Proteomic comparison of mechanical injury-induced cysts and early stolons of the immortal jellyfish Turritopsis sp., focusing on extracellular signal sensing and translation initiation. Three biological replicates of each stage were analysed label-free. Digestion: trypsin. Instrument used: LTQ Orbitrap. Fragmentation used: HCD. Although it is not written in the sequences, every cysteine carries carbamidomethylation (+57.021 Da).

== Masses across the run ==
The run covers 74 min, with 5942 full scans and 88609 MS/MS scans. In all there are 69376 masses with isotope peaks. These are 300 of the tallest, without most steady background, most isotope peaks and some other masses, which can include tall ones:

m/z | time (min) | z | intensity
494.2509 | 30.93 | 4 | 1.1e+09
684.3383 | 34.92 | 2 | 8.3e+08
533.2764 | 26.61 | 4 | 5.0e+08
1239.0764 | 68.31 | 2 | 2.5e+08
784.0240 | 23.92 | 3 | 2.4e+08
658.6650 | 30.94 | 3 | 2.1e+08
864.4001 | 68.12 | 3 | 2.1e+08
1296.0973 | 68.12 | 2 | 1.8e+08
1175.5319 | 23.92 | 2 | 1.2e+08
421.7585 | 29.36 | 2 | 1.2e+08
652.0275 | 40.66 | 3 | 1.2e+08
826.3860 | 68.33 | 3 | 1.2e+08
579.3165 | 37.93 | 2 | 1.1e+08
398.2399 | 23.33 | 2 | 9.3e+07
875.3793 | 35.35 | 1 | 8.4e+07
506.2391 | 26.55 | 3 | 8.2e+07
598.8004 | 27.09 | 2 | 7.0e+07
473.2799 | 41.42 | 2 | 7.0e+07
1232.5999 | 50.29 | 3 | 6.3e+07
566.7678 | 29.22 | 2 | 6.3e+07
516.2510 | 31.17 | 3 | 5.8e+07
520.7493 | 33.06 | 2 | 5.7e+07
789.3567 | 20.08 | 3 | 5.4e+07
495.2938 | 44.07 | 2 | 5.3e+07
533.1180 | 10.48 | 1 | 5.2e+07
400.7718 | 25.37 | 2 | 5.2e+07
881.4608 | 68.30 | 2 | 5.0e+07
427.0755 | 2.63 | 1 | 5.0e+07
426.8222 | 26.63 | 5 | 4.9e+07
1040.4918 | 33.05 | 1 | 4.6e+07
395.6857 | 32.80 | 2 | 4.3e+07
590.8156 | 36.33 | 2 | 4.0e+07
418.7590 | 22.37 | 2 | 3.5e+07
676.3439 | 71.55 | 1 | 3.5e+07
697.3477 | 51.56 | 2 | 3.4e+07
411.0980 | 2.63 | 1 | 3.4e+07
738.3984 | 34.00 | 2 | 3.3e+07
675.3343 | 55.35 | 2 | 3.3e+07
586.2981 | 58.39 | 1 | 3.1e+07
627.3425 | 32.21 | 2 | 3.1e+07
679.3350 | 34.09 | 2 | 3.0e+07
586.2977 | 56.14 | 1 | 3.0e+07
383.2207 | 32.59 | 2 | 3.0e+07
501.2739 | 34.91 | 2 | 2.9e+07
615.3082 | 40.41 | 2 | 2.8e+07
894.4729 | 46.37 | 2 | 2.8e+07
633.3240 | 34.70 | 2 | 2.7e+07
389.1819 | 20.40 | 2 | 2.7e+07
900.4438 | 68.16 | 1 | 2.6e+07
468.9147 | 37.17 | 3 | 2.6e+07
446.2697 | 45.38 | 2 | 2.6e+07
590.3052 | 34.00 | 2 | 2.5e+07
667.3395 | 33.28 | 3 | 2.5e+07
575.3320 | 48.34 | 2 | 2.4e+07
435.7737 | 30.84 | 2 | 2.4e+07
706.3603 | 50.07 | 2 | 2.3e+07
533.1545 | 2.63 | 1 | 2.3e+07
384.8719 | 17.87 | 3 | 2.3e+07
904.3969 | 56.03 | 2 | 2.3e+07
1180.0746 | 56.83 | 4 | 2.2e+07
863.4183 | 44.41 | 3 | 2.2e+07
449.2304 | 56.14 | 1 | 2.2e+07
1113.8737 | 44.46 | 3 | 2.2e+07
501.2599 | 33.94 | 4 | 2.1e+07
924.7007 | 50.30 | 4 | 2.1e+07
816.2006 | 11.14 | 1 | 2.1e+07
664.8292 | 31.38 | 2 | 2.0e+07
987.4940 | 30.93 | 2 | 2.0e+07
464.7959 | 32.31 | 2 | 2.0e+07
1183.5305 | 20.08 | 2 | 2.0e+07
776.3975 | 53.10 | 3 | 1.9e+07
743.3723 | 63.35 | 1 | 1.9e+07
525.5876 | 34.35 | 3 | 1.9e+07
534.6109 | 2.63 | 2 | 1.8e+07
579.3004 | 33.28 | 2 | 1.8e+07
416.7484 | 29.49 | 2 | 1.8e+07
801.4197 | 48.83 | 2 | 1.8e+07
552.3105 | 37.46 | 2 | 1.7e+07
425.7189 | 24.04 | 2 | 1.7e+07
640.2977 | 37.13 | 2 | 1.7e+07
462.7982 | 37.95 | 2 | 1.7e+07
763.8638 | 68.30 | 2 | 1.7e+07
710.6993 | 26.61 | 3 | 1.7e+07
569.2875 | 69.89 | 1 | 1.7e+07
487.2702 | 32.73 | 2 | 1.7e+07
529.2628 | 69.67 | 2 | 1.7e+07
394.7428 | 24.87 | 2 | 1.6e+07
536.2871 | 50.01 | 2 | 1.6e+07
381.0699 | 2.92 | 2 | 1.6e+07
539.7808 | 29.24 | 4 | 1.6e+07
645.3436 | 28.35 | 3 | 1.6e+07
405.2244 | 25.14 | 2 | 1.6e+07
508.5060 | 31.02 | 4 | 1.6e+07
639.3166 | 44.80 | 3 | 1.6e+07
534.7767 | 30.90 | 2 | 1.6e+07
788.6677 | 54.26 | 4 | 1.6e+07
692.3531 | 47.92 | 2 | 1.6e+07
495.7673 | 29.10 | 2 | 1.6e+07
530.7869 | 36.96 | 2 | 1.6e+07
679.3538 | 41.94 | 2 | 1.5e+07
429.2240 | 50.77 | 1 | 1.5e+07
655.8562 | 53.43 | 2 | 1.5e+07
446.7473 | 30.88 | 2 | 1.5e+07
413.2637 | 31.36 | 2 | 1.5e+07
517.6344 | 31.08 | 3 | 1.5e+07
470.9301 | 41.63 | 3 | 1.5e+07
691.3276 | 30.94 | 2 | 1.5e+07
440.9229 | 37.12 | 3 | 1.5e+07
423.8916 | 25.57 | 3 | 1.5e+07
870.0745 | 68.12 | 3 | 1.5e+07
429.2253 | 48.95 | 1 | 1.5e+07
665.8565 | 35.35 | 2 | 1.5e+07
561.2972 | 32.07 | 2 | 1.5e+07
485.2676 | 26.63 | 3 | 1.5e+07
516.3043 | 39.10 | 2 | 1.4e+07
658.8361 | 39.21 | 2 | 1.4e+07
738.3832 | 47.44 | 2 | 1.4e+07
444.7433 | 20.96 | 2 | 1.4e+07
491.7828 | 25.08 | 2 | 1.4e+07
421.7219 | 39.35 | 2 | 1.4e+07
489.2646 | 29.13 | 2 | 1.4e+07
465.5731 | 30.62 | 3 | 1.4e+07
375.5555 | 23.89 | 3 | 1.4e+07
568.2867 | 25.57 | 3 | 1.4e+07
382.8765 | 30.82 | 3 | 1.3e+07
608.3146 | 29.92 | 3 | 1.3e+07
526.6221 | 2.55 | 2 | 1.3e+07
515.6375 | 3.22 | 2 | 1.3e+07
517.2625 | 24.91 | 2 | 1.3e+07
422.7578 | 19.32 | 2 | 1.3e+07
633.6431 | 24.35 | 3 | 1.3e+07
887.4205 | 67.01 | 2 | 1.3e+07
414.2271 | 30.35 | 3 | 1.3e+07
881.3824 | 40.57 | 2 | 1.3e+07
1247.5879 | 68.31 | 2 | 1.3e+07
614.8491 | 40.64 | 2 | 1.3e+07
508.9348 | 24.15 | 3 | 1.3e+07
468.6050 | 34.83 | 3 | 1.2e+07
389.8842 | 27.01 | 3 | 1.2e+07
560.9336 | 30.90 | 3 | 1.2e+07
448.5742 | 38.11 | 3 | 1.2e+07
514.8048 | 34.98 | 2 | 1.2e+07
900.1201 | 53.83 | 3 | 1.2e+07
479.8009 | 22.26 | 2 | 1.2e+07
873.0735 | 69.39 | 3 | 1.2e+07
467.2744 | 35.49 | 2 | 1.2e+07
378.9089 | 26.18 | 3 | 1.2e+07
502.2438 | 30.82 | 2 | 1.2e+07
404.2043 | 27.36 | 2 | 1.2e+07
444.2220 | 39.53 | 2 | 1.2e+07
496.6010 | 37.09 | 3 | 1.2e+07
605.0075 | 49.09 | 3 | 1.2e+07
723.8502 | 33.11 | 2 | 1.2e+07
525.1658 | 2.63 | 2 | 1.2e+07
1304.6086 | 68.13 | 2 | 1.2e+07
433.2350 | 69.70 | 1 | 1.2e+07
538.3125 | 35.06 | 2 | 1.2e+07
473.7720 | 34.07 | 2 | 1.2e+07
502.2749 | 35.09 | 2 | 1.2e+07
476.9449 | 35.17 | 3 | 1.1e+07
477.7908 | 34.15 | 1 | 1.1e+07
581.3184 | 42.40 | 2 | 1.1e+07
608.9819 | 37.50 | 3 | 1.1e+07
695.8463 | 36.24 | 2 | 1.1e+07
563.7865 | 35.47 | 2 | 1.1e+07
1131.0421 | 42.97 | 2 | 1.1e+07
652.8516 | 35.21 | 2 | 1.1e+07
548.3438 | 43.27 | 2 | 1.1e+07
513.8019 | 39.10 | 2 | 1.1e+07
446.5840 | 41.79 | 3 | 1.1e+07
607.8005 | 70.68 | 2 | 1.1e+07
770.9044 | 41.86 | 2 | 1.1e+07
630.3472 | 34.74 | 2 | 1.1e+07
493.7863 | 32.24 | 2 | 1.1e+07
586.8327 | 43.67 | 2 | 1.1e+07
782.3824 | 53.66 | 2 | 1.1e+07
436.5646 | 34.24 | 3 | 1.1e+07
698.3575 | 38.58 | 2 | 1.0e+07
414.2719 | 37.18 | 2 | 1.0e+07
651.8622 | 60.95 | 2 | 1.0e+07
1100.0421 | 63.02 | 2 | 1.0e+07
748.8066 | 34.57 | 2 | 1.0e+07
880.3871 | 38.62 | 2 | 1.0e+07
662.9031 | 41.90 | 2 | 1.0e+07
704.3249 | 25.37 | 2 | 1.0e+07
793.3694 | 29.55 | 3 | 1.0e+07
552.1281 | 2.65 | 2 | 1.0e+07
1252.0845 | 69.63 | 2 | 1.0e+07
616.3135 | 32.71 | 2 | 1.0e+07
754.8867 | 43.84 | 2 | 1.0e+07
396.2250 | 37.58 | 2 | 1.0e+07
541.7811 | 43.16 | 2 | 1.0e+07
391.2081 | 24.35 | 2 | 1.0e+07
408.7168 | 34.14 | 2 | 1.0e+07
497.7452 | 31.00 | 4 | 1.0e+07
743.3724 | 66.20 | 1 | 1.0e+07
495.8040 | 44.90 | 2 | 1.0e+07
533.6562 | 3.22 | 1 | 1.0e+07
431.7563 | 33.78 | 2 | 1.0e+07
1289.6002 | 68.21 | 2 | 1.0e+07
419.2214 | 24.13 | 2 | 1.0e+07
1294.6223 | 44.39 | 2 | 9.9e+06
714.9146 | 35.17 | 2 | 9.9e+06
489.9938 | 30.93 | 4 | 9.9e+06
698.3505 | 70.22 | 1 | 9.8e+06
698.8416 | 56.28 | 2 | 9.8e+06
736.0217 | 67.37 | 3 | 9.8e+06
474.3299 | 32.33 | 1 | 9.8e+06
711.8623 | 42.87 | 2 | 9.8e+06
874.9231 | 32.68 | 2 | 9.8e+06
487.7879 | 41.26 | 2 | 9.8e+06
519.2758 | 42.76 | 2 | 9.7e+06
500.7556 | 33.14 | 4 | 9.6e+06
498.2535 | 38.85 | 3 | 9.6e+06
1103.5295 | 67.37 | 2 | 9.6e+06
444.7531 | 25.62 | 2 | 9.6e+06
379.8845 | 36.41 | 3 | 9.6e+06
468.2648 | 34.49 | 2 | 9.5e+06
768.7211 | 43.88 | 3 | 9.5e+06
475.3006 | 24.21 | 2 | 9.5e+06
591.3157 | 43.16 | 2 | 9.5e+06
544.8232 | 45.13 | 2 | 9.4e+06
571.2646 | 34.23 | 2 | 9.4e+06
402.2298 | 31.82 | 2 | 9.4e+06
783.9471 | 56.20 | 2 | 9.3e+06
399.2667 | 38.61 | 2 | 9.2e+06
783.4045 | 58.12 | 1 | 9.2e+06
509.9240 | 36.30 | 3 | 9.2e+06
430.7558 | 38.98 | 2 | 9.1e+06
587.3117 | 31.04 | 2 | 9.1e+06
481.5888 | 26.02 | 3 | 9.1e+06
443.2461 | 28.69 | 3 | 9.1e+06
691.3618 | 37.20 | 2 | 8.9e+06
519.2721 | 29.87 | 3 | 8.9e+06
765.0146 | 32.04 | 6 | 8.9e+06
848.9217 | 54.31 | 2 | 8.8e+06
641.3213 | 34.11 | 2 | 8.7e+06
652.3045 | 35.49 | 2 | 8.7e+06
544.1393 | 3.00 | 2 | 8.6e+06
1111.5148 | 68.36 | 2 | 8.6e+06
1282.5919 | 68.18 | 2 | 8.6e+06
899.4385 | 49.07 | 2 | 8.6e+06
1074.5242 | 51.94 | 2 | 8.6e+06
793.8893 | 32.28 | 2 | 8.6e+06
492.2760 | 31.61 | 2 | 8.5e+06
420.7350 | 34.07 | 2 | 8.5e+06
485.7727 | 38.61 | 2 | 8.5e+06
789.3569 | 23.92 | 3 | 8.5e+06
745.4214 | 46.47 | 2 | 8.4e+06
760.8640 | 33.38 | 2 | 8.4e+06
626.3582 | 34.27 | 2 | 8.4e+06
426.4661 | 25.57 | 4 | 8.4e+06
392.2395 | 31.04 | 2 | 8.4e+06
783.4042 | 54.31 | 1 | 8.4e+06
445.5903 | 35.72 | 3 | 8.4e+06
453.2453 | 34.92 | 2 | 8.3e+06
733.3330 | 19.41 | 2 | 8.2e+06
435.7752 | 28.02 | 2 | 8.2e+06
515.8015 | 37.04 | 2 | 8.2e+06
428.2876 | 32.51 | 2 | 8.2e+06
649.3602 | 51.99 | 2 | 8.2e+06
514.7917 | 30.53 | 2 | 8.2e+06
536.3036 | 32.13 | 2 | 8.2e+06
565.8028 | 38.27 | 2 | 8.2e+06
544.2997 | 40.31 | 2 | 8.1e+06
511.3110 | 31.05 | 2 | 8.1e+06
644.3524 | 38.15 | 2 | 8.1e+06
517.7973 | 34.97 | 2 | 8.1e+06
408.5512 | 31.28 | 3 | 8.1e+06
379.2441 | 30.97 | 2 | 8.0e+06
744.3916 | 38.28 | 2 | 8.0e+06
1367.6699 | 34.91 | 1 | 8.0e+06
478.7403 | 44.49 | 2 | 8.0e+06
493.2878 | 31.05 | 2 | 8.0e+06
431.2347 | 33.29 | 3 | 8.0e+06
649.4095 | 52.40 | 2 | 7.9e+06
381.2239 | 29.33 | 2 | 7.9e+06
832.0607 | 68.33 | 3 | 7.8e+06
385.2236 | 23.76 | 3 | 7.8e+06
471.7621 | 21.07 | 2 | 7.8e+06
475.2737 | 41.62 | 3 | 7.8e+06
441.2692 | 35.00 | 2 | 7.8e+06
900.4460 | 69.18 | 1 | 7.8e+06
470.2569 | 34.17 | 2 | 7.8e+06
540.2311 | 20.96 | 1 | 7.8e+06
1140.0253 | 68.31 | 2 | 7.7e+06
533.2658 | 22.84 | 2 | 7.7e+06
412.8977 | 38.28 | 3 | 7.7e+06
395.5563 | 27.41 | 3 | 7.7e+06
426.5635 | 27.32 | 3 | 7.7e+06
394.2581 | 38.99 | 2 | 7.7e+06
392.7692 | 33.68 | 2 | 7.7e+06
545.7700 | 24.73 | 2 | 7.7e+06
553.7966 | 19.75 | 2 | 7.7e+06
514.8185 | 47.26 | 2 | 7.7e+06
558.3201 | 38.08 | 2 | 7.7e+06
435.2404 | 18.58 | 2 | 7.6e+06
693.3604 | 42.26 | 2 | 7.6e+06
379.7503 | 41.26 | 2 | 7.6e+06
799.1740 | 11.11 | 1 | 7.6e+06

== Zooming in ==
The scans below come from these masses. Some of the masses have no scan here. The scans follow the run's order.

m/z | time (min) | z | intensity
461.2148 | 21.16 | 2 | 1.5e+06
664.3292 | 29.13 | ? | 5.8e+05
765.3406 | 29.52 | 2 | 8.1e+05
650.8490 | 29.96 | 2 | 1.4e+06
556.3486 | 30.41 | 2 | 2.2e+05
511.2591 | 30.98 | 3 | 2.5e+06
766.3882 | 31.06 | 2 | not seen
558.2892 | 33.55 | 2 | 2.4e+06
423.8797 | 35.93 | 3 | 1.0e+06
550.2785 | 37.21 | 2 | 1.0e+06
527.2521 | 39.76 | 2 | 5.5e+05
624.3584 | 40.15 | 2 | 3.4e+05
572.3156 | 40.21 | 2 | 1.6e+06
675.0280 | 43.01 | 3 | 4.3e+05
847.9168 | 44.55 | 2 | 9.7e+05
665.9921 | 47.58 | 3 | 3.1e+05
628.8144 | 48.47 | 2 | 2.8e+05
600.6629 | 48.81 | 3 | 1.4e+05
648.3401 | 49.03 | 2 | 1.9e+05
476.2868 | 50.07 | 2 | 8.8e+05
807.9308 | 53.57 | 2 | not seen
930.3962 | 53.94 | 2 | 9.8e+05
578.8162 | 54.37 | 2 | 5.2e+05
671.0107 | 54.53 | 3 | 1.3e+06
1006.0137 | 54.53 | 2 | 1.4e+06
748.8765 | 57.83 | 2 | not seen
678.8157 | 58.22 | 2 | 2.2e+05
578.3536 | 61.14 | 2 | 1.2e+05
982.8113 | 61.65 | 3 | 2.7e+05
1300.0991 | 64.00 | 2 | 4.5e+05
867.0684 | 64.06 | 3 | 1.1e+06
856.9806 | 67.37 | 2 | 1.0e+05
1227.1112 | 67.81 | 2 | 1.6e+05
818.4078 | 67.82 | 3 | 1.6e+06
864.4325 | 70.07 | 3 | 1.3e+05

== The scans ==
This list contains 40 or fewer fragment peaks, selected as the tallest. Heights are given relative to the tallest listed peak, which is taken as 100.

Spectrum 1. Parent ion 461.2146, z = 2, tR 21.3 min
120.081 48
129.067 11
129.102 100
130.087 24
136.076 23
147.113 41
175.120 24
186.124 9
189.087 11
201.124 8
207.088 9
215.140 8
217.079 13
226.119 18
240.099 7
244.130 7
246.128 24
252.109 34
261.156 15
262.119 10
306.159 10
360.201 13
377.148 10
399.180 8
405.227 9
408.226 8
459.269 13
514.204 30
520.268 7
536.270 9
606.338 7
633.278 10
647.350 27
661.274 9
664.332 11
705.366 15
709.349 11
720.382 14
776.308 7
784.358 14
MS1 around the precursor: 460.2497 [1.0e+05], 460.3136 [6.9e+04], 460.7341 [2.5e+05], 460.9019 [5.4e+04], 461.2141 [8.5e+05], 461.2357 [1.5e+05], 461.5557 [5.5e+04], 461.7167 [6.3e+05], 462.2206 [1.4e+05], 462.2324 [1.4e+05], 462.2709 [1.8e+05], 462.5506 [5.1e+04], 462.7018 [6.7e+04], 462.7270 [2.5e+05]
Proposed sequence: HNFDFNK (0.99)
Peak labels:
m/z 147.113: y(1)
m/z 261.156: y(2)
m/z 408.226: y(3)
m/z 784.358: y(6)
m/z 252.109: b(2)
m/z 399.180: b(3)
m/z 514.204: b(4)
m/z 661.274: b(5)
m/z 129.102: y(1)-H2O
m/z 130.087: y(1)-NH3
m/z 244.130: y(2)-NH3
m/z 633.278: a(5)
m/z 377.148: internal NFD
m/z 120.081: Imm-F

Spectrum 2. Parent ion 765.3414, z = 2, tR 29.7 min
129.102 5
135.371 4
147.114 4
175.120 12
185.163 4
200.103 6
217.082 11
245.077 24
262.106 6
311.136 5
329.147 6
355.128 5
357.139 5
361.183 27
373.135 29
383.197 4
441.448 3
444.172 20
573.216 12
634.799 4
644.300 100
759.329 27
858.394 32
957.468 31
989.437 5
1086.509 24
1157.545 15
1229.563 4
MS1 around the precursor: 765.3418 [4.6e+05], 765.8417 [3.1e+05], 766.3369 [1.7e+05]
Proposed sequence: DEQAEVVDPADGER (0.99)
Peak labels:
m/z 175.120: y(1)
m/z 361.183: y(3)
m/z 644.300: y(6)
m/z 759.329: y(7)
m/z 858.394: y(8)
m/z 957.468: y(9)
m/z 1086.509: y(10)
m/z 1157.545: y(11)
m/z 245.077: b(2)
m/z 373.135: b(3)
m/z 444.172: b(4)
m/z 573.216: b(5)
m/z 355.128: b(3)-H2O
m/z 217.082: a(2)
m/z 200.103: internal QA
m/z 311.136: internal EQA-H2O
m/z 329.147: internal EQA

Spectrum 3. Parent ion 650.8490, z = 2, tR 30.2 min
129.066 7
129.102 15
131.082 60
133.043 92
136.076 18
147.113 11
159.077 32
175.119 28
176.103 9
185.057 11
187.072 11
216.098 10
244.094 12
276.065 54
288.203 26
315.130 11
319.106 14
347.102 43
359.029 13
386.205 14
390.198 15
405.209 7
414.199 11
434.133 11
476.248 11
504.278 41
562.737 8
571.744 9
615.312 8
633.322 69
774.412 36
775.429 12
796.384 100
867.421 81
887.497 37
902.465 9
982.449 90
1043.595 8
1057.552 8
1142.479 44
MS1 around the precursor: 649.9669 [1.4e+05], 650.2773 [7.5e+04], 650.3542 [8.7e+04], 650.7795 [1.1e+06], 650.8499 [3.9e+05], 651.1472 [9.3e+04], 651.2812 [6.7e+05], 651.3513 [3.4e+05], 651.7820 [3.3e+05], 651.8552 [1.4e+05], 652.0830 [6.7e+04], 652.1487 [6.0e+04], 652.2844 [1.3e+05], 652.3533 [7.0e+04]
Proposed sequence: AGEGVIGLQAGSNK (0.90)
Peak labels:
m/z 147.113: y(1)
m/z 405.209: y(4)
m/z 476.248: y(5)
m/z 774.412: y(8)
m/z 887.497: y(9)
m/z 1043.595: y(11)
m/z 129.066: b(2)
m/z 315.130: b(4)
m/z 414.199: b(5)
m/z 129.102: y(1)-H2O
m/z 386.205: a(5)

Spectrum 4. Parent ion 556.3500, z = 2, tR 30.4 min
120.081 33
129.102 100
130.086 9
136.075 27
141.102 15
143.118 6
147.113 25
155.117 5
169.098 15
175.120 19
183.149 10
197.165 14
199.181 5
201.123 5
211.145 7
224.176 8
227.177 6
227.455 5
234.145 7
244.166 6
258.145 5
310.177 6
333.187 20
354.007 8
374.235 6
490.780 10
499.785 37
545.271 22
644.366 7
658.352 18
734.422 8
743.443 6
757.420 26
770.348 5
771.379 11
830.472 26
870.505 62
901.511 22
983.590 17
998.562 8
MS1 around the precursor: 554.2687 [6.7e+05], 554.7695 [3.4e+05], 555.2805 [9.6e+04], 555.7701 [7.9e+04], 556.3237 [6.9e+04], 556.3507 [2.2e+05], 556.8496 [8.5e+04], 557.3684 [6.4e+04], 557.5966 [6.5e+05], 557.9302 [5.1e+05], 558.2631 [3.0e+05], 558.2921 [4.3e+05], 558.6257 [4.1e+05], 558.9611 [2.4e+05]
Proposed sequence: KIIVLPDGTR (0.99)
Peak labels:
m/z 175.120: y(1)
m/z 333.187: y(3)
m/z 545.271: y(5)
m/z 658.352: y(6)
m/z 757.420: y(7)
m/z 870.505: y(8)
m/z 983.590: y(9)
m/z 224.176: b(2)-H2O

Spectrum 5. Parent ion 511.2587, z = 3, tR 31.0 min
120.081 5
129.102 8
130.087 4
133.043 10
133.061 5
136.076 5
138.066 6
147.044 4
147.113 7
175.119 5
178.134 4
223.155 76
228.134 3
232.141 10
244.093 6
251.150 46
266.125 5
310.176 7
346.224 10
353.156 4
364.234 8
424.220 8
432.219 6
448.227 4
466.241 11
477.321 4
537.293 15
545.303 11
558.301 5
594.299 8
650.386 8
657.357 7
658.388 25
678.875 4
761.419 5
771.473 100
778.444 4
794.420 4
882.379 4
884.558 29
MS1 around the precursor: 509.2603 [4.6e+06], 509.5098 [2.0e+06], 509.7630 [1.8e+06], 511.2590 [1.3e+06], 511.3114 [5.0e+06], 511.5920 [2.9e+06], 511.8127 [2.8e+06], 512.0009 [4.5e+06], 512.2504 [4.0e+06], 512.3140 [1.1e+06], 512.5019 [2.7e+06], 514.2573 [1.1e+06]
Proposed sequence: HQSLAGCQIINYK (0.90)
Peak labels:
m/z 147.113: y(1)
m/z 310.176: y(2)
m/z 424.220: y(3)
m/z 650.386: y(5)
m/z 778.444: y(6)
m/z 266.125: b(2)
m/z 353.156: b(3)
m/z 466.241: b(4)
m/z 594.299: b(6)
m/z 882.379: b(8)
m/z 129.102: y(1)-H2O
m/z 130.087: y(1)-NH3
m/z 761.419: y(6)-NH3
m/z 448.227: b(4)-H2O
m/z 133.043: Imm-C(cam)
m/z 136.076: Imm-Y

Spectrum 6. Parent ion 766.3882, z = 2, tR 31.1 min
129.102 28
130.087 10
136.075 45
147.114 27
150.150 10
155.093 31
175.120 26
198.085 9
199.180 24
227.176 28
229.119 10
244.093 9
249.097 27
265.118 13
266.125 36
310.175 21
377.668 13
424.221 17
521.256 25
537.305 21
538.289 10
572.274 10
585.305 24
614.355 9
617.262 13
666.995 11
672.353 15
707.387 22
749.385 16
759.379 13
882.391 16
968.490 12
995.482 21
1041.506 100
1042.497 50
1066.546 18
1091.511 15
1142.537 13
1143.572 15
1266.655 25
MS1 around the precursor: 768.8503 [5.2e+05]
Same neutral mass as scan 5, at another charge and at about the same time. Shared peaks include scan 5's b(2), b(8), y(1), y(2) and y(3).
Proposed sequence: HQSLAGCQIINYK (0.99)
Peak labels:
m/z 147.114: y(1)
m/z 310.175: y(2)
m/z 424.221: y(3)
m/z 537.305: y(4)
m/z 1066.546: y(9)
m/z 1266.655: y(11)
m/z 266.125: b(2)
m/z 377.668: b(7)(2+)
m/z 882.391: b(8)
m/z 995.482: b(9)
m/z 129.102: y(1)-H2O
m/z 130.087: y(1)-NH3
m/z 249.097: b(2)-NH3
m/z 136.075: Imm-Y

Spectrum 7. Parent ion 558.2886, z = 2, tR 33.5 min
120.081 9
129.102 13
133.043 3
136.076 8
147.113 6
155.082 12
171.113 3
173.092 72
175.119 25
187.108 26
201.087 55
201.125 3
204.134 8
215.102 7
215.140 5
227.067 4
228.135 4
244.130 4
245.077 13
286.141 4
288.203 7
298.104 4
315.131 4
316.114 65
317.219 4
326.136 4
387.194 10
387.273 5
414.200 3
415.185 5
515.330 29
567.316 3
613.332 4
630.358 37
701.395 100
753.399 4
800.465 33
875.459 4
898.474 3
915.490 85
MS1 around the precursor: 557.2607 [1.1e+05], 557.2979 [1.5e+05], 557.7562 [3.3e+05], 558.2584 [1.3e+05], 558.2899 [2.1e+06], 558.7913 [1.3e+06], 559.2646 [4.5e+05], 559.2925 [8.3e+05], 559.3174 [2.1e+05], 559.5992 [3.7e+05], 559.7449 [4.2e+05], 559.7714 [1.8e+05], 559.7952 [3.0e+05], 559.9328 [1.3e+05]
Proposed sequence: AEDVADQVLR (0.99)
Peak labels:
m/z 175.119: y(1)
m/z 288.203: y(2)
m/z 387.273: y(3)
m/z 515.330: y(4)
m/z 630.358: y(5)
m/z 701.395: y(6)
m/z 800.465: y(7)
m/z 915.490: y(8)
m/z 201.087: b(2)
m/z 316.114: b(3)
m/z 415.185: b(4)
m/z 613.332: y(5)-NH3
m/z 298.104: b(3)-H2O
m/z 173.092: a(2)
m/z 171.113: internal VA
m/z 187.108: internal DV-CO
m/z 215.102: internal DV
m/z 227.067: internal ED-H2O
m/z 228.135: internal QV
m/z 245.077: internal ED
m/z 286.141: internal DVA
m/z 315.131: internal ADQ
m/z 414.200: internal VADQ

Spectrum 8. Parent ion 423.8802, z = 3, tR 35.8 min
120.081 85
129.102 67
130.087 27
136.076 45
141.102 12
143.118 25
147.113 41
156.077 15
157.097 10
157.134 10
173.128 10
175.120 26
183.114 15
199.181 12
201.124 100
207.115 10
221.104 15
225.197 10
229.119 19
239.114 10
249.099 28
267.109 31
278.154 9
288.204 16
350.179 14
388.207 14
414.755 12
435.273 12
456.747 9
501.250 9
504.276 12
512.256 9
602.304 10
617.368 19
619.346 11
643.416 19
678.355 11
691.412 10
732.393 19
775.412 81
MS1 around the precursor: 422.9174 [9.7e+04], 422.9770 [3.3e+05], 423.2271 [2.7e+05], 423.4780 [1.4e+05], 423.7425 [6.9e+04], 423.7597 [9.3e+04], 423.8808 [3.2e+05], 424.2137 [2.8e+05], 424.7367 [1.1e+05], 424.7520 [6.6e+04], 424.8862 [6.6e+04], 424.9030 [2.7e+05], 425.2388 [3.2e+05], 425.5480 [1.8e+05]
Proposed sequence: DLEHPNEFIR (0.99)
Peak labels:
m/z 175.120: y(1)
m/z 288.204: y(2)
m/z 435.273: y(3)
m/z 678.355: y(5)
m/z 775.412: y(6)
m/z 388.207: y(6)(2+)
m/z 229.119: b(2)
m/z 512.256: y(8)-H2O(2+)
m/z 201.124: a(2)
m/z 239.114: internal EH-CO
m/z 249.099: internal EH-H2O
m/z 267.109: internal EH
m/z 120.081: Imm-F

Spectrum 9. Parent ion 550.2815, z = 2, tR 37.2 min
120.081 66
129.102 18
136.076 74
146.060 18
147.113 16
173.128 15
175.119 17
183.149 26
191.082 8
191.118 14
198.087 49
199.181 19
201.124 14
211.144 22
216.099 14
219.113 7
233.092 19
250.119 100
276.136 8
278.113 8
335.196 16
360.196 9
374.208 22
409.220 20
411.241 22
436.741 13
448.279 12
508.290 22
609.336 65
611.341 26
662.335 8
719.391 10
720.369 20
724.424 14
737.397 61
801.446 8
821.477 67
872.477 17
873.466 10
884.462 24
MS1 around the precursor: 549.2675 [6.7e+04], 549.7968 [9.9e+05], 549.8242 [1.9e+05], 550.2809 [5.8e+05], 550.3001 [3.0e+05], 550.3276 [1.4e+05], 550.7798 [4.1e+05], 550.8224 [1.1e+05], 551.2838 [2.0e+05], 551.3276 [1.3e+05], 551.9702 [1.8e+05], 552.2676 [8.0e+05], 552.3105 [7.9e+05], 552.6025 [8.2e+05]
Proposed sequence: GSAFQTVSFR (0.99)
Peak labels:
m/z 175.119: y(1)
m/z 409.220: y(3)
m/z 508.290: y(4)
m/z 609.336: y(5)
m/z 737.397: y(6)
m/z 884.462: y(7)
m/z 216.099: b(3)
m/z 719.391: y(6)-H2O
m/z 720.369: y(6)-NH3
m/z 360.196: y(6)-H2O(2+)
m/z 198.087: b(3)-H2O
m/z 120.081: Imm-F

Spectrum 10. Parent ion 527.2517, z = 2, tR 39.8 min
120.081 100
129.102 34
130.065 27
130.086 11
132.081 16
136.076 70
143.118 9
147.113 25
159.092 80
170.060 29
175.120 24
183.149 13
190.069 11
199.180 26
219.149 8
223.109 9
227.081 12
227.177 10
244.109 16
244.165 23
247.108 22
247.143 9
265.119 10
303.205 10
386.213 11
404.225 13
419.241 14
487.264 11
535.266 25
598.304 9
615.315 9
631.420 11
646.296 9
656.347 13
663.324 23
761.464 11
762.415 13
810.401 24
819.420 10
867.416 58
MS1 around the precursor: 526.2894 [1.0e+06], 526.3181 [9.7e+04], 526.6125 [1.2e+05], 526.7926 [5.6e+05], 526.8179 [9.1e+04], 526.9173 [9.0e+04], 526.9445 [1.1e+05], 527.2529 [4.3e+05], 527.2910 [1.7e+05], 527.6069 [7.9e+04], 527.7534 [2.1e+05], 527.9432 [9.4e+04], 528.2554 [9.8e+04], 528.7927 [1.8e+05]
Proposed sequence: WGFQMTQR (0.99)
Peak labels:
m/z 175.120: y(1)
m/z 404.225: y(3)
m/z 535.266: y(4)
m/z 663.324: y(5)
m/z 810.401: y(6)
m/z 867.416: y(7)
m/z 244.109: b(2)
m/z 386.213: y(3)-H2O
m/z 646.296: y(5)-NH3
m/z 120.081: Imm-F
m/z 159.092: Imm-W

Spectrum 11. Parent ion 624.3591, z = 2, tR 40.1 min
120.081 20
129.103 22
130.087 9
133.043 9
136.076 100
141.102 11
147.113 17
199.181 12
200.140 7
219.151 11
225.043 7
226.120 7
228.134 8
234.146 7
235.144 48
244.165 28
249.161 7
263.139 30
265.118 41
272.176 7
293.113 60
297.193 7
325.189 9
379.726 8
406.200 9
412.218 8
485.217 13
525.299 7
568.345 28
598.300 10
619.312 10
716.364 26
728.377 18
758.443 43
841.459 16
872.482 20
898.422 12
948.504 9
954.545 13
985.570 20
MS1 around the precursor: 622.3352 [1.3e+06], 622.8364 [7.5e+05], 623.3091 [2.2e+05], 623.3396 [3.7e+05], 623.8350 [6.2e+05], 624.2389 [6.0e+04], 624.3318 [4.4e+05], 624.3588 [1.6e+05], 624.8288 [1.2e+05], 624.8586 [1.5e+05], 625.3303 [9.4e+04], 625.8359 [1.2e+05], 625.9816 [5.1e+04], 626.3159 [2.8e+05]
Proposed sequence: YVINPSGGLISK (0.80)
Peak labels:
m/z 147.113: y(1)
m/z 234.146: y(2)
m/z 758.443: y(8)
m/z 379.726: y(8)(2+)
m/z 872.482: y(9)
m/z 985.570: y(10)
m/z 263.139: b(2)
m/z 129.103: y(1)-H2O
m/z 130.087: y(1)-NH3
m/z 235.144: a(2)
m/z 228.134: internal GGL
m/z 325.189: internal INP
m/z 412.218: internal INPS
m/z 136.076: Imm-Y

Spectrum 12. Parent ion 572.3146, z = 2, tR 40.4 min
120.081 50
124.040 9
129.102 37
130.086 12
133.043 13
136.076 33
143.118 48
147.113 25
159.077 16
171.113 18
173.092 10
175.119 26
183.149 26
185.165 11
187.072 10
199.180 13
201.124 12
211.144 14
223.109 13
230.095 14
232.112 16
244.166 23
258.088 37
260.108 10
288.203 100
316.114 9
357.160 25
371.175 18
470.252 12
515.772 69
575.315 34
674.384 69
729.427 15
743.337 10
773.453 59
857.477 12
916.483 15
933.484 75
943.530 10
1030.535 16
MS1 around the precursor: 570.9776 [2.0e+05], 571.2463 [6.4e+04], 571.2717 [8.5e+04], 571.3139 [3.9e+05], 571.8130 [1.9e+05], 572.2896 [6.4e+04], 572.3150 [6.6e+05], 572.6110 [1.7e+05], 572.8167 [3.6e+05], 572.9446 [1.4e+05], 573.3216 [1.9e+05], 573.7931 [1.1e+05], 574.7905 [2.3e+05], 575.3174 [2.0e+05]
Proposed sequence: LPCVVTADLR (0.99)
Peak labels:
m/z 175.119: y(1)
m/z 288.203: y(2)
m/z 575.315: y(5)
m/z 674.384: y(6)
m/z 773.453: y(7)
m/z 933.484: y(8)
m/z 1030.535: y(9)
m/z 515.772: y(9)(2+)
m/z 211.144: b(2)
m/z 371.175: b(3)
m/z 183.149: a(2)
m/z 159.077: internal AD-CO
m/z 173.092: internal TA
m/z 187.072: internal AD
m/z 201.124: internal VT
m/z 232.112: internal CV-CO
m/z 260.108: internal CV
m/z 357.160: internal PCV
m/z 133.043: Imm-C(cam)

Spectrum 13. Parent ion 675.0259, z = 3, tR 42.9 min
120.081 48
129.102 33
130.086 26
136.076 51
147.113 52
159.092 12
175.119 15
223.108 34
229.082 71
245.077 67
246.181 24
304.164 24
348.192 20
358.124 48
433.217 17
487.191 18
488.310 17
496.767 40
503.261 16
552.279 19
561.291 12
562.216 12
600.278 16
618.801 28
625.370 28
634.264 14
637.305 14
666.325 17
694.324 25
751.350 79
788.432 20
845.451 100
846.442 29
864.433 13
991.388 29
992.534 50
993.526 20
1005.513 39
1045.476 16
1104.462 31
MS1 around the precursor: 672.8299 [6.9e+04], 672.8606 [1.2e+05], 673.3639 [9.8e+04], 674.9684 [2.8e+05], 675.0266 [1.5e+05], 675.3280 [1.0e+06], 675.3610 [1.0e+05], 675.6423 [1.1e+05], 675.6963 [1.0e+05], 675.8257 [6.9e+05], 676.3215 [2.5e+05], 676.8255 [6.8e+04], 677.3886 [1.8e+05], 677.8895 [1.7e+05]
Proposed sequence: ALYLIATNGTPELQHPER (0.90)
Peak labels:
m/z 175.119: y(1)
m/z 304.164: y(2)
m/z 1005.513: y(8)
m/z 503.261: y(8)(2+)
m/z 348.192: b(3)
m/z 136.076: Imm-Y

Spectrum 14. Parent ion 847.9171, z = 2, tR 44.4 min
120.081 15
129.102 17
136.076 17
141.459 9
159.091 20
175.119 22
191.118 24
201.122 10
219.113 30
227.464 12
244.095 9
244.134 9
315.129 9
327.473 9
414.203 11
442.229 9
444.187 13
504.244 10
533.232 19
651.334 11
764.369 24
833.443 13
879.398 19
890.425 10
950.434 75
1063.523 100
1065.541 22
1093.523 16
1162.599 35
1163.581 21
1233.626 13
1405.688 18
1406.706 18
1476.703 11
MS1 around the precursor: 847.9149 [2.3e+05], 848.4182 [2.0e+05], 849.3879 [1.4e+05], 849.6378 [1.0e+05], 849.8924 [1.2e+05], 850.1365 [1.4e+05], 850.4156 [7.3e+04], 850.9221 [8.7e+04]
Proposed sequence: AFAGDAVIADNAAVM[+15.9949]SR (0.75); AFAGDAVIADNASVM[+15.9949]AR (0.10)
More than one peptide fits the precursor and some of the fragments.
Peak labels (best match):
m/z 175.119: y(1)
m/z 764.369: y(7)
m/z 879.398: y(8)
m/z 950.434: y(9)
m/z 1063.523: y(10)
m/z 1162.599: y(11)
m/z 1233.626: y(12)
m/z 1405.688: y(14)
m/z 1476.703: y(15)
m/z 219.113: b(2)
m/z 533.232: b(6)
m/z 444.187: b(5)-H2O
m/z 191.118: a(2)
m/z 244.095: internal AGD
m/z 315.129: internal AGDA
m/z 120.081: Imm-F

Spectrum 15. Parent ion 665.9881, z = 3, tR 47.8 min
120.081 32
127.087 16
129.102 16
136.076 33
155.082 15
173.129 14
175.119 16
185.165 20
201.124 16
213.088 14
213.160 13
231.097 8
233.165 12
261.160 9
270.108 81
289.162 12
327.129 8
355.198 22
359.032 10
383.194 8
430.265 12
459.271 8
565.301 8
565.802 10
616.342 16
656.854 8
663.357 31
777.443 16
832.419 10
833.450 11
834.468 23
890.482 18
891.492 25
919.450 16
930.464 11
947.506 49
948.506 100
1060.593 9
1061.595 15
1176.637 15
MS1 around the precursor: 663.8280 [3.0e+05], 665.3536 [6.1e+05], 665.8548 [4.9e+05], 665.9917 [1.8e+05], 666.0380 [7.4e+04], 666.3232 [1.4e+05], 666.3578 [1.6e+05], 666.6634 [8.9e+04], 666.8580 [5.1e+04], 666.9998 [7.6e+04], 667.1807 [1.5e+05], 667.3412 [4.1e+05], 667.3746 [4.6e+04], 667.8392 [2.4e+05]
Proposed sequence: LVSDEYEQLSSEGLEAAR (0.90)
Peak labels:
m/z 175.119: y(1)
m/z 616.342: y(6)
m/z 832.419: y(8)
m/z 919.450: y(9)
m/z 213.160: b(2)
m/z 185.165: a(2)
m/z 136.076: Imm-Y

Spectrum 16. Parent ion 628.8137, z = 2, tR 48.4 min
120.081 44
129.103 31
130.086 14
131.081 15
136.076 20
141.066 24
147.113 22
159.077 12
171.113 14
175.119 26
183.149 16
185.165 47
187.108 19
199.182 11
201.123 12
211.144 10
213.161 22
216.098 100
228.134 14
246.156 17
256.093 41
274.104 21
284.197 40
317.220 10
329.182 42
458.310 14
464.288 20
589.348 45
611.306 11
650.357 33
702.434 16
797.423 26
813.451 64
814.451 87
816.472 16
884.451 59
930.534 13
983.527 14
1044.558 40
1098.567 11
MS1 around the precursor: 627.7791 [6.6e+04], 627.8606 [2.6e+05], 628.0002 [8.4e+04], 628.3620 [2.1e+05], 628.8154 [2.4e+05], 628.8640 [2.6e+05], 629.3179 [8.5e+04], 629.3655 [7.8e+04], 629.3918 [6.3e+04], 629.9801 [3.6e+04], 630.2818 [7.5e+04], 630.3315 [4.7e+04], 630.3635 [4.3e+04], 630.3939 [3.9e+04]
Proposed sequence: GTDVSFGEFGLK (0.99)
Peak labels:
m/z 147.113: y(1)
m/z 317.220: y(3)
m/z 464.288: y(4)
m/z 650.357: y(6)
m/z 797.423: y(7)
m/z 884.451: y(8)
m/z 983.527: y(9)
m/z 1098.567: y(10)
m/z 159.077: b(2)
m/z 274.104: b(3)
m/z 129.103: y(1)-H2O
m/z 130.086: y(1)-NH3
m/z 141.066: b(2)-H2O
m/z 256.093: b(3)-H2O
m/z 131.081: a(2)
m/z 120.081: Imm-F

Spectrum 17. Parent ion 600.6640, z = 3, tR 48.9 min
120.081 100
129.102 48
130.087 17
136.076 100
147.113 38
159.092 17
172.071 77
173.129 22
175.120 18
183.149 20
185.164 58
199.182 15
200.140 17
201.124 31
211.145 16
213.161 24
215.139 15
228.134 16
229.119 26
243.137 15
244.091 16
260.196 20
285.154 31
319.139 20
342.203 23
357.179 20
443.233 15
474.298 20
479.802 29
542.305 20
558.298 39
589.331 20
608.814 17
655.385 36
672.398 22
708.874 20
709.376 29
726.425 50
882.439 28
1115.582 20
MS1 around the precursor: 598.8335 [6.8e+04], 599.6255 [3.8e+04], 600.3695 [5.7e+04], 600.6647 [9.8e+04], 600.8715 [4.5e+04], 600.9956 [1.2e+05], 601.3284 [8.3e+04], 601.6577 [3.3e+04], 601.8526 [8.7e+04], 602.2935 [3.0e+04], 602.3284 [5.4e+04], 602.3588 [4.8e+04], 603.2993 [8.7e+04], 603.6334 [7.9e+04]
Proposed sequence: GNIVISTPDKWDVLSR (0.99)
Peak labels:
m/z 175.120: y(1)
m/z 474.298: y(4)
m/z 589.331: y(5)
m/z 1115.582: y(9)
m/z 558.298: y(9)(2+)
m/z 608.814: y(10)(2+)
m/z 708.874: y(12)(2+)
m/z 172.071: b(2)
m/z 285.154: b(3)
m/z 159.092: Imm-W
m/z 709.376: y(12)(2+)+i

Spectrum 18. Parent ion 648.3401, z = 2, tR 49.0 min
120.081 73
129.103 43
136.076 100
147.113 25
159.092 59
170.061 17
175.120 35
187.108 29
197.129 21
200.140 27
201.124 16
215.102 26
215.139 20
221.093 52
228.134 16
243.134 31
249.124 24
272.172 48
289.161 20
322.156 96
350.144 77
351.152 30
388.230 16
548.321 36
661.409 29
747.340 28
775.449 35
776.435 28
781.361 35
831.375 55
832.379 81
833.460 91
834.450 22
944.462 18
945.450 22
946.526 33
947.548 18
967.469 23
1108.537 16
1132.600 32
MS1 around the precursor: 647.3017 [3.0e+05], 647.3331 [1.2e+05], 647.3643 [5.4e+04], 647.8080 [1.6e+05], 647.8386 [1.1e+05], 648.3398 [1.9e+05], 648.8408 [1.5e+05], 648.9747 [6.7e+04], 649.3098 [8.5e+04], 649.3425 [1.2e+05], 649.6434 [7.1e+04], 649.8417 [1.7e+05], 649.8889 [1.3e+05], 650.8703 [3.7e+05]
Proposed sequence: YGELGDIYIPR (0.99)
Peak labels:
m/z 175.120: y(1)
m/z 272.172: y(2)
m/z 548.321: y(4)
m/z 661.409: y(5)
m/z 776.435: y(6)
m/z 833.460: y(7)
m/z 946.526: y(8)
m/z 1132.600: y(10)
m/z 221.093: b(2)
m/z 136.076: Imm-Y

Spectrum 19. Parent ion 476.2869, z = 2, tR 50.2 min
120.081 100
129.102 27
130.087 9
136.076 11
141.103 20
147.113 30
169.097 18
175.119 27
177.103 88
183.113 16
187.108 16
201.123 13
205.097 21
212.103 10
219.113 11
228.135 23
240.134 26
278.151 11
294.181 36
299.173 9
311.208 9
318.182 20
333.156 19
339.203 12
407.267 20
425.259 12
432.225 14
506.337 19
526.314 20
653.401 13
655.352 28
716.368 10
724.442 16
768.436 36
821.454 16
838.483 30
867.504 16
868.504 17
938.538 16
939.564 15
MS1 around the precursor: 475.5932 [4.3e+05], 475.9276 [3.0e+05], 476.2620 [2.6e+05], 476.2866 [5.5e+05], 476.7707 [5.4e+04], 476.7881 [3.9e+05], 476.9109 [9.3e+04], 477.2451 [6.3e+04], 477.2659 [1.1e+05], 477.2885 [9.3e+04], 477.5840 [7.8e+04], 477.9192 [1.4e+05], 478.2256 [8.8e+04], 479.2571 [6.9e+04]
Proposed sequence: INAFVIFK (0.99)
Peak labels:
m/z 147.113: y(1)
m/z 294.181: y(2)
m/z 407.267: y(3)
m/z 506.337: y(4)
m/z 653.401: y(5)
m/z 724.442: y(6)
m/z 838.483: y(7)
m/z 228.135: b(2)
m/z 299.173: b(3)
m/z 129.102: y(1)-H2O
m/z 130.087: y(1)-NH3
m/z 821.454: y(7)-NH3
m/z 318.182: internal AFV
m/z 333.156: internal NAF
m/z 432.225: internal NAFV
m/z 120.081: Imm-F

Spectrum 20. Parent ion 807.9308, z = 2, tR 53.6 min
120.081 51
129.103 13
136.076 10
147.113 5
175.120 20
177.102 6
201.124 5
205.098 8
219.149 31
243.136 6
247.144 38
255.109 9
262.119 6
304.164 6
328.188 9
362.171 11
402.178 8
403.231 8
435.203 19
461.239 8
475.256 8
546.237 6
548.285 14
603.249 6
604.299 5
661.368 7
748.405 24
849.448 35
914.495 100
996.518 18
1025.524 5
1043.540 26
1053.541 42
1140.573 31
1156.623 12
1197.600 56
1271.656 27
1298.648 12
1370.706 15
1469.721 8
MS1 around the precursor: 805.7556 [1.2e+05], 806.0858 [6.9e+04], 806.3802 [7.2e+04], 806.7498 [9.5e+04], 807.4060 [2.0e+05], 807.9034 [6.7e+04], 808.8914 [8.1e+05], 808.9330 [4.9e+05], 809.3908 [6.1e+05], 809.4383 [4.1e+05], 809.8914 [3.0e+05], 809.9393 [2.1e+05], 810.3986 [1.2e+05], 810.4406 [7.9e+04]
Proposed sequence: VMIDLEPTVVDEVR (0.90)
Peak labels:
m/z 175.120: y(1)
m/z 403.231: y(3)
m/z 914.495: y(8)
m/z 1043.540: y(9)
m/z 1156.623: y(10)
m/z 1271.656: y(11)
m/z 1025.524: y(9)-H2O

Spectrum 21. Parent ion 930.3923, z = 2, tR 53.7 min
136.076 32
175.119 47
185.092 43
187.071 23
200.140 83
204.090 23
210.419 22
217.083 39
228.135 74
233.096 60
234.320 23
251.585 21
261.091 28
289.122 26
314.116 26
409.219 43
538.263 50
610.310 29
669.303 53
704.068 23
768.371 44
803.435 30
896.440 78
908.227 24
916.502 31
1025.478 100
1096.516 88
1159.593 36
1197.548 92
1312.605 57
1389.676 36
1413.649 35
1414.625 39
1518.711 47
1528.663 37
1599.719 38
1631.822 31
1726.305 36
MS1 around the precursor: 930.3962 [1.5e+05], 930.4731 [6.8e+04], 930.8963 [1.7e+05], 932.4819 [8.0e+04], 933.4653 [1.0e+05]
Proposed sequence: not identified

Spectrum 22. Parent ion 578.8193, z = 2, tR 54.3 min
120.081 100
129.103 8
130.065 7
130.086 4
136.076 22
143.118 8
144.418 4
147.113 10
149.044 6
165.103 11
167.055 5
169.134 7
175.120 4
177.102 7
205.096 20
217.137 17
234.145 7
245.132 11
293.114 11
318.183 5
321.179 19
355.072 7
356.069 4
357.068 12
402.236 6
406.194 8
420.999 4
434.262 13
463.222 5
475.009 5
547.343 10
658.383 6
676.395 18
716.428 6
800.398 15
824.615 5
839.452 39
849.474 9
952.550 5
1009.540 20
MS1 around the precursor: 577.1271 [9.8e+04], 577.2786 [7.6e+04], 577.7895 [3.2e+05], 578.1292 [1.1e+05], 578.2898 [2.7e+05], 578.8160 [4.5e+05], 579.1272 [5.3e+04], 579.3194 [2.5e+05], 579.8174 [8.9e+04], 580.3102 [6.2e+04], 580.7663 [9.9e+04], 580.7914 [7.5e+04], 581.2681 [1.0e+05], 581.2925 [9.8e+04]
Proposed sequence: FGLYEVITSK (0.98)
Peak labels:
m/z 147.113: y(1)
m/z 234.145: y(2)
m/z 547.343: y(5)
m/z 676.395: y(6)
m/z 839.452: y(7)
m/z 952.550: y(8)
m/z 1009.540: y(9)
m/z 205.096: b(2)
m/z 318.183: b(3)
m/z 129.103: y(1)-H2O
m/z 130.086: y(1)-NH3
m/z 658.383: y(6)-H2O
m/z 177.102: a(2)
m/z 293.114: internal YE
m/z 463.222: internal GLYE
m/z 120.081: Imm-F
m/z 136.076: Imm-Y

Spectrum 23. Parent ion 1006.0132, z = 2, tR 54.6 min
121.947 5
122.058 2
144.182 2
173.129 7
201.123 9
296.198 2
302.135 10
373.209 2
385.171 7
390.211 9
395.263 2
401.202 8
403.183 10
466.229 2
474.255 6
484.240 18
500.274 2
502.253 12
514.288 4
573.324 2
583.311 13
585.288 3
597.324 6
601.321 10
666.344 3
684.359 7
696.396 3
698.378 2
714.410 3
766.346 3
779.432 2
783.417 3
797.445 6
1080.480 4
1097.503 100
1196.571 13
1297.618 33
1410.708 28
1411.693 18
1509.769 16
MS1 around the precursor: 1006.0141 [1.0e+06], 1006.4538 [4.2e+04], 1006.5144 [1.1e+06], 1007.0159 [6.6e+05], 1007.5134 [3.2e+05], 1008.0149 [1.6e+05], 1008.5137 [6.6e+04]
Proposed sequence: unknown

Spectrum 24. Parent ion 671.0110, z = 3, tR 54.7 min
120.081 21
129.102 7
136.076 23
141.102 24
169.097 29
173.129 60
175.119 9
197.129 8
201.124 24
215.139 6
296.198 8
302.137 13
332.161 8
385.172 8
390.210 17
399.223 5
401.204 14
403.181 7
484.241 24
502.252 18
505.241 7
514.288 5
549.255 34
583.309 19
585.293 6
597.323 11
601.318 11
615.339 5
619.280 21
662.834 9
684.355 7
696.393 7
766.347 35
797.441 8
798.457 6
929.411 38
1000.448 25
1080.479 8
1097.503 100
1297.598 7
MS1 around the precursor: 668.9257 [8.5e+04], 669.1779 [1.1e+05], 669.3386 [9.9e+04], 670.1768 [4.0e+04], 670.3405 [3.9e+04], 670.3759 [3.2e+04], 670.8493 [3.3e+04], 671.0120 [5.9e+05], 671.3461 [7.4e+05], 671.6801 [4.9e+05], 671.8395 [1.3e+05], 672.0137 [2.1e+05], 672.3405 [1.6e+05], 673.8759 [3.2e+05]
Proposed sequence: unknown

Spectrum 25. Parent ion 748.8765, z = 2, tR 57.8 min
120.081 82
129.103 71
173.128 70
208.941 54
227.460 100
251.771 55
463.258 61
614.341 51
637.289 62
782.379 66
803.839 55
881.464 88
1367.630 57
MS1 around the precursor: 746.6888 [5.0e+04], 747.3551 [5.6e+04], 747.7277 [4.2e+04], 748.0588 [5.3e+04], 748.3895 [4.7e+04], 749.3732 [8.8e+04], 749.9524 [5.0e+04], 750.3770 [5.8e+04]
Proposed sequence: KFVM[+15.9949]INVGEEEGK picked at isotope +1 (0.60)
Peak labels:
m/z 1367.630: y(12)
m/z 129.103: y(1)-H2O
m/z 120.081: Imm-F

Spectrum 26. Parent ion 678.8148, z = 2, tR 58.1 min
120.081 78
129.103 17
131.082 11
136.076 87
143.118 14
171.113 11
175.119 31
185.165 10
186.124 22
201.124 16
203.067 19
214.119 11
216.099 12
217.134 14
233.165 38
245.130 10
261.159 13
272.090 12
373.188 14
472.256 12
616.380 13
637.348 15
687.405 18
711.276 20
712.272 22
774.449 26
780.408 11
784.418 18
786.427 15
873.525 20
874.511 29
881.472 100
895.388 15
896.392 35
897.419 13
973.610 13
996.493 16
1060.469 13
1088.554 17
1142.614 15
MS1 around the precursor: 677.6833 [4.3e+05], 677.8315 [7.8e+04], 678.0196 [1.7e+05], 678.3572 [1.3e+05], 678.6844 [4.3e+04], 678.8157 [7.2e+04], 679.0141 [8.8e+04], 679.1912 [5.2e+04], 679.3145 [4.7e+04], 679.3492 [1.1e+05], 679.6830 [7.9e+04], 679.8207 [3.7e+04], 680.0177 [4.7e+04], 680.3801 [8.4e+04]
Proposed sequence: SDSADPFYWLR (0.99)
Peak labels:
m/z 175.119: y(1)
m/z 637.348: y(4)
m/z 784.418: y(5)
m/z 881.472: y(6)
m/z 996.493: y(7)
m/z 203.067: b(2)
m/z 272.090: b(3)-H2O
m/z 217.134: internal PF-CO
m/z 245.130: internal PF
m/z 120.081: Imm-F
m/z 136.076: Imm-Y

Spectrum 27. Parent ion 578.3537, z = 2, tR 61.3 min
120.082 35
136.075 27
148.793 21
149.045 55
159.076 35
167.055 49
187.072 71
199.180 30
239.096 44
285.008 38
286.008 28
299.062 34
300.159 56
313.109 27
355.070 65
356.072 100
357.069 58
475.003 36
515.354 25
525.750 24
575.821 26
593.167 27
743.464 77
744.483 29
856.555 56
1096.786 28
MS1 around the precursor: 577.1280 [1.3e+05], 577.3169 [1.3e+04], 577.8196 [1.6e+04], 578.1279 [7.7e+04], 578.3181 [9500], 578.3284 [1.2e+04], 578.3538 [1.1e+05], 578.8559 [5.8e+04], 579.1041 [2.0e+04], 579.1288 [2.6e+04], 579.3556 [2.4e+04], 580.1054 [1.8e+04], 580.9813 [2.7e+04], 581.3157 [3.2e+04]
Proposed sequence: DALIDIVGIVK (0.80)
Peak labels:
m/z 515.354: y(5)
m/z 743.464: y(7)
m/z 856.555: y(8)
m/z 187.072: b(2)
m/z 300.159: b(3)
m/z 159.076: a(2)

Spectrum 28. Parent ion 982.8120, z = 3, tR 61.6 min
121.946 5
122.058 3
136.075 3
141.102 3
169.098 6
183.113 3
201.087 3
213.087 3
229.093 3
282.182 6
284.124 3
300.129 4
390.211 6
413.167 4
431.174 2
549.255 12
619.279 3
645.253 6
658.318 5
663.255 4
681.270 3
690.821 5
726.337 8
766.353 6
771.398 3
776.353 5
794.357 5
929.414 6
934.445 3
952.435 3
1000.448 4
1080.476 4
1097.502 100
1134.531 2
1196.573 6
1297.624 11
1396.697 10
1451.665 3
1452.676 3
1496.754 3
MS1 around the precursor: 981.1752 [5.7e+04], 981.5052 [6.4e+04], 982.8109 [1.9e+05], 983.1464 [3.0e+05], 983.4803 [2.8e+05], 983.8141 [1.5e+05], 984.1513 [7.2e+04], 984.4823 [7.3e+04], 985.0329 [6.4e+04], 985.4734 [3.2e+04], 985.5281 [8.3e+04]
Proposed sequence: ETAESYLGSTVKNAVVTVPAYFNDSQR (0.90)
Peak labels:
m/z 390.211: y(3)
m/z 619.279: y(5)
m/z 766.353: y(6)
m/z 929.414: y(7)
m/z 1000.448: y(8)
m/z 1097.502: y(9)
m/z 549.255: y(9)(2+)
m/z 1196.573: y(10)
m/z 1297.624: y(11)
m/z 1396.697: y(12)
m/z 431.174: b(4)
m/z 681.270: b(6)
m/z 794.357: b(7)
m/z 1080.476: y(9)-NH3
m/z 213.087: b(2)-H2O
m/z 284.124: b(3)-H2O
m/z 413.167: b(4)-H2O
m/z 663.255: b(6)-H2O
m/z 776.353: b(7)-H2O
m/z 141.102: internal PA-CO
m/z 169.098: internal PA
m/z 201.087: internal AE
m/z 136.075: Imm-Y

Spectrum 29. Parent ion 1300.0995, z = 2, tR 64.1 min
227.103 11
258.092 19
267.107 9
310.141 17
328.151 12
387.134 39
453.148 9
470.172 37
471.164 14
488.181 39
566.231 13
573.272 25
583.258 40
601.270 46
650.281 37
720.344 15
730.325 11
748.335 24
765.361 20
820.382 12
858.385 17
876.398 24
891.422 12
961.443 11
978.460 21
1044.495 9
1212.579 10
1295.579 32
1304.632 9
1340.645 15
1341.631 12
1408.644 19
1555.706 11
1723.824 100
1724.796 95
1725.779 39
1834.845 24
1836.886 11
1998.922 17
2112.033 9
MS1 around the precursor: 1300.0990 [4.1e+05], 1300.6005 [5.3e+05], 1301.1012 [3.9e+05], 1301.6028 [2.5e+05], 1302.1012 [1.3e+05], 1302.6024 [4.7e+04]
Proposed sequence: CPEVLFQPSFVGM[+15.9949]EAAGIHETTY (0.90)
Peak labels:
m/z 650.281: y(5)
m/z 820.382: y(7)
m/z 891.422: y(8)
m/z 1295.579: y(12)
m/z 1725.779: y(16)
m/z 258.092: b(2)
m/z 387.134: b(3)
m/z 1304.632: b(11)

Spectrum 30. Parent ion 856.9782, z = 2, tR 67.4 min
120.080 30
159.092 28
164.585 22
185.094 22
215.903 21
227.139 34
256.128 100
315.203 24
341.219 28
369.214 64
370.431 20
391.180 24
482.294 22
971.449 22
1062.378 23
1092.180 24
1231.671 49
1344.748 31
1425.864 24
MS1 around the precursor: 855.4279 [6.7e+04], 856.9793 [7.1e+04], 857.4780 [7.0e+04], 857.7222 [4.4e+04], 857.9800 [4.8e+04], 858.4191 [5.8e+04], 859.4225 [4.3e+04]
Proposed sequence: SPAIIFIDELDAIAPK (0.90)
Peak labels:
m/z 315.203: y(3)
m/z 1231.671: y(11)
m/z 1344.748: y(12)
m/z 185.094: b(2)
m/z 256.128: b(3)
m/z 369.214: b(4)
m/z 482.294: b(5)
m/z 227.139: y(2)-NH3
m/z 341.219: a(4)
m/z 120.080: Imm-F

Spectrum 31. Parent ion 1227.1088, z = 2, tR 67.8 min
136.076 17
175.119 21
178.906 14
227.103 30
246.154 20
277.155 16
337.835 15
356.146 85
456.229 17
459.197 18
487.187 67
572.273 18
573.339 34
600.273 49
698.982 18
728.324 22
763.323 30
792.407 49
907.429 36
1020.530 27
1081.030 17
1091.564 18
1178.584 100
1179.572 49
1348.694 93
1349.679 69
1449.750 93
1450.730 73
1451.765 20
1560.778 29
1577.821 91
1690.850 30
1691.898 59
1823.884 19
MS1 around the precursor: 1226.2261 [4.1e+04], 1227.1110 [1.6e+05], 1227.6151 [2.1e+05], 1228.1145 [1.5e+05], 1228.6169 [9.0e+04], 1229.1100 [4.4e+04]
Proposed sequence: IYPEEMIQTGISAIDTMNSIAR (0.99)
Peak labels:
m/z 175.119: y(1)
m/z 246.154: y(2)
m/z 792.407: y(7)
m/z 907.429: y(8)
m/z 1020.530: y(9)
m/z 1091.564: y(10)
m/z 1178.584: y(11)
m/z 1348.694: y(13)
m/z 1449.750: y(14)
m/z 1577.821: y(15)
m/z 1690.850: y(16)
m/z 277.155: b(2)
m/z 763.323: b(6)
m/z 1560.778: y(15)-NH3
m/z 227.103: internal PE
m/z 356.146: internal PEE
m/z 487.187: internal PEEM
m/z 600.273: internal PEEMI
m/z 136.076: Imm-Y

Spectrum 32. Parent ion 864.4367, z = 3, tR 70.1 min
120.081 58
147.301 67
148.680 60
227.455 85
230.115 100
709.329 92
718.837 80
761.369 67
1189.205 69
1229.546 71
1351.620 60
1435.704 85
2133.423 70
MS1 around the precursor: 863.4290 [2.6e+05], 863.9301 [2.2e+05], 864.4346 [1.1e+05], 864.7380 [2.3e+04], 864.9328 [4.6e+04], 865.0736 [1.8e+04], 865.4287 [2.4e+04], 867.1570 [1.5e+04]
Proposed sequence: SAASQKPRSRGILHSLFCCVCR picked at isotope +1 (0.30)
Peak labels:
m/z 1351.620: y(10)
m/z 761.369: y(12)(2+)
m/z 230.115: b(3)
m/z 120.081: Imm-F

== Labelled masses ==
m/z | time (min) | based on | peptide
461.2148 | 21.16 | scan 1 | HNFDFNK
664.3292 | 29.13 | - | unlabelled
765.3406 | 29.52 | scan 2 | DEQAEVVDPADGER
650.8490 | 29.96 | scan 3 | AGEGVIGLQAGSNK
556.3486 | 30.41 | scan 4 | KIIVLPDGTR
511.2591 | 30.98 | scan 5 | HQSLAGCQIINYK
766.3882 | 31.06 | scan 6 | HQSLAGCQIINYK
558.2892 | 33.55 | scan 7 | AEDVADQVLR
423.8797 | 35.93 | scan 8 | DLEHPNEFIR
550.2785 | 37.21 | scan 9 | GSAFQTVSFR
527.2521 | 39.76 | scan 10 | WGFQMTQR
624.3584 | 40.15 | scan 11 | YVINPSGGLISK (uncertain)
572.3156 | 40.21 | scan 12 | LPCVVTADLR
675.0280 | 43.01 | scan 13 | ALYLIATNGTPELQHPER
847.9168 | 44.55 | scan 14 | AFAGDAVIADNAAVM[+15.9949]SR (uncertain)
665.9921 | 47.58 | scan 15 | LVSDEYEQLSSEGLEAAR
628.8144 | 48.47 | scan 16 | GTDVSFGEFGLK
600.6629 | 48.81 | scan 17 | GNIVISTPDKWDVLSR
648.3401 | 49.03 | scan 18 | YGELGDIYIPR
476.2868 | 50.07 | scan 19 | INAFVIFK
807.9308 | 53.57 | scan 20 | VMIDLEPTVVDEVR
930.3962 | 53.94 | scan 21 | unlabelled
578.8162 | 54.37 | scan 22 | FGLYEVITSK
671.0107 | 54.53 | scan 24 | unlabelled
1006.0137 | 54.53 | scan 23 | unlabelled
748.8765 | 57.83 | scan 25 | KFVM[+15.9949]INVGEEEGK picked at isotope +1 (uncertain)
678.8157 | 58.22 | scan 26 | SDSADPFYWLR
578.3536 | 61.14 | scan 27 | DALIDIVGIVK (uncertain)
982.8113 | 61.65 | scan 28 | ETAESYLGSTVKNAVVTVPAYFNDSQR
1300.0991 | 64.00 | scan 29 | CPEVLFQPSFVGM[+15.9949]EAAGIHETTY
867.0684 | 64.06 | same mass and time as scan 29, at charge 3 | CPEVLFQPSFVGM[+15.9949]EAAGIHETTY
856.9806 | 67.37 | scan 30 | SPAIIFIDELDAIAPK
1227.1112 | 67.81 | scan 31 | IYPEEMIQTGISAIDTMNSIAR
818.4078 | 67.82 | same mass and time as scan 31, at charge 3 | IYPEEMIQTGISAIDTMNSIAR
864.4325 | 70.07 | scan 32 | SAASQKPRSRGILHSLFCCVCR picked at isotope +1 (only a guess)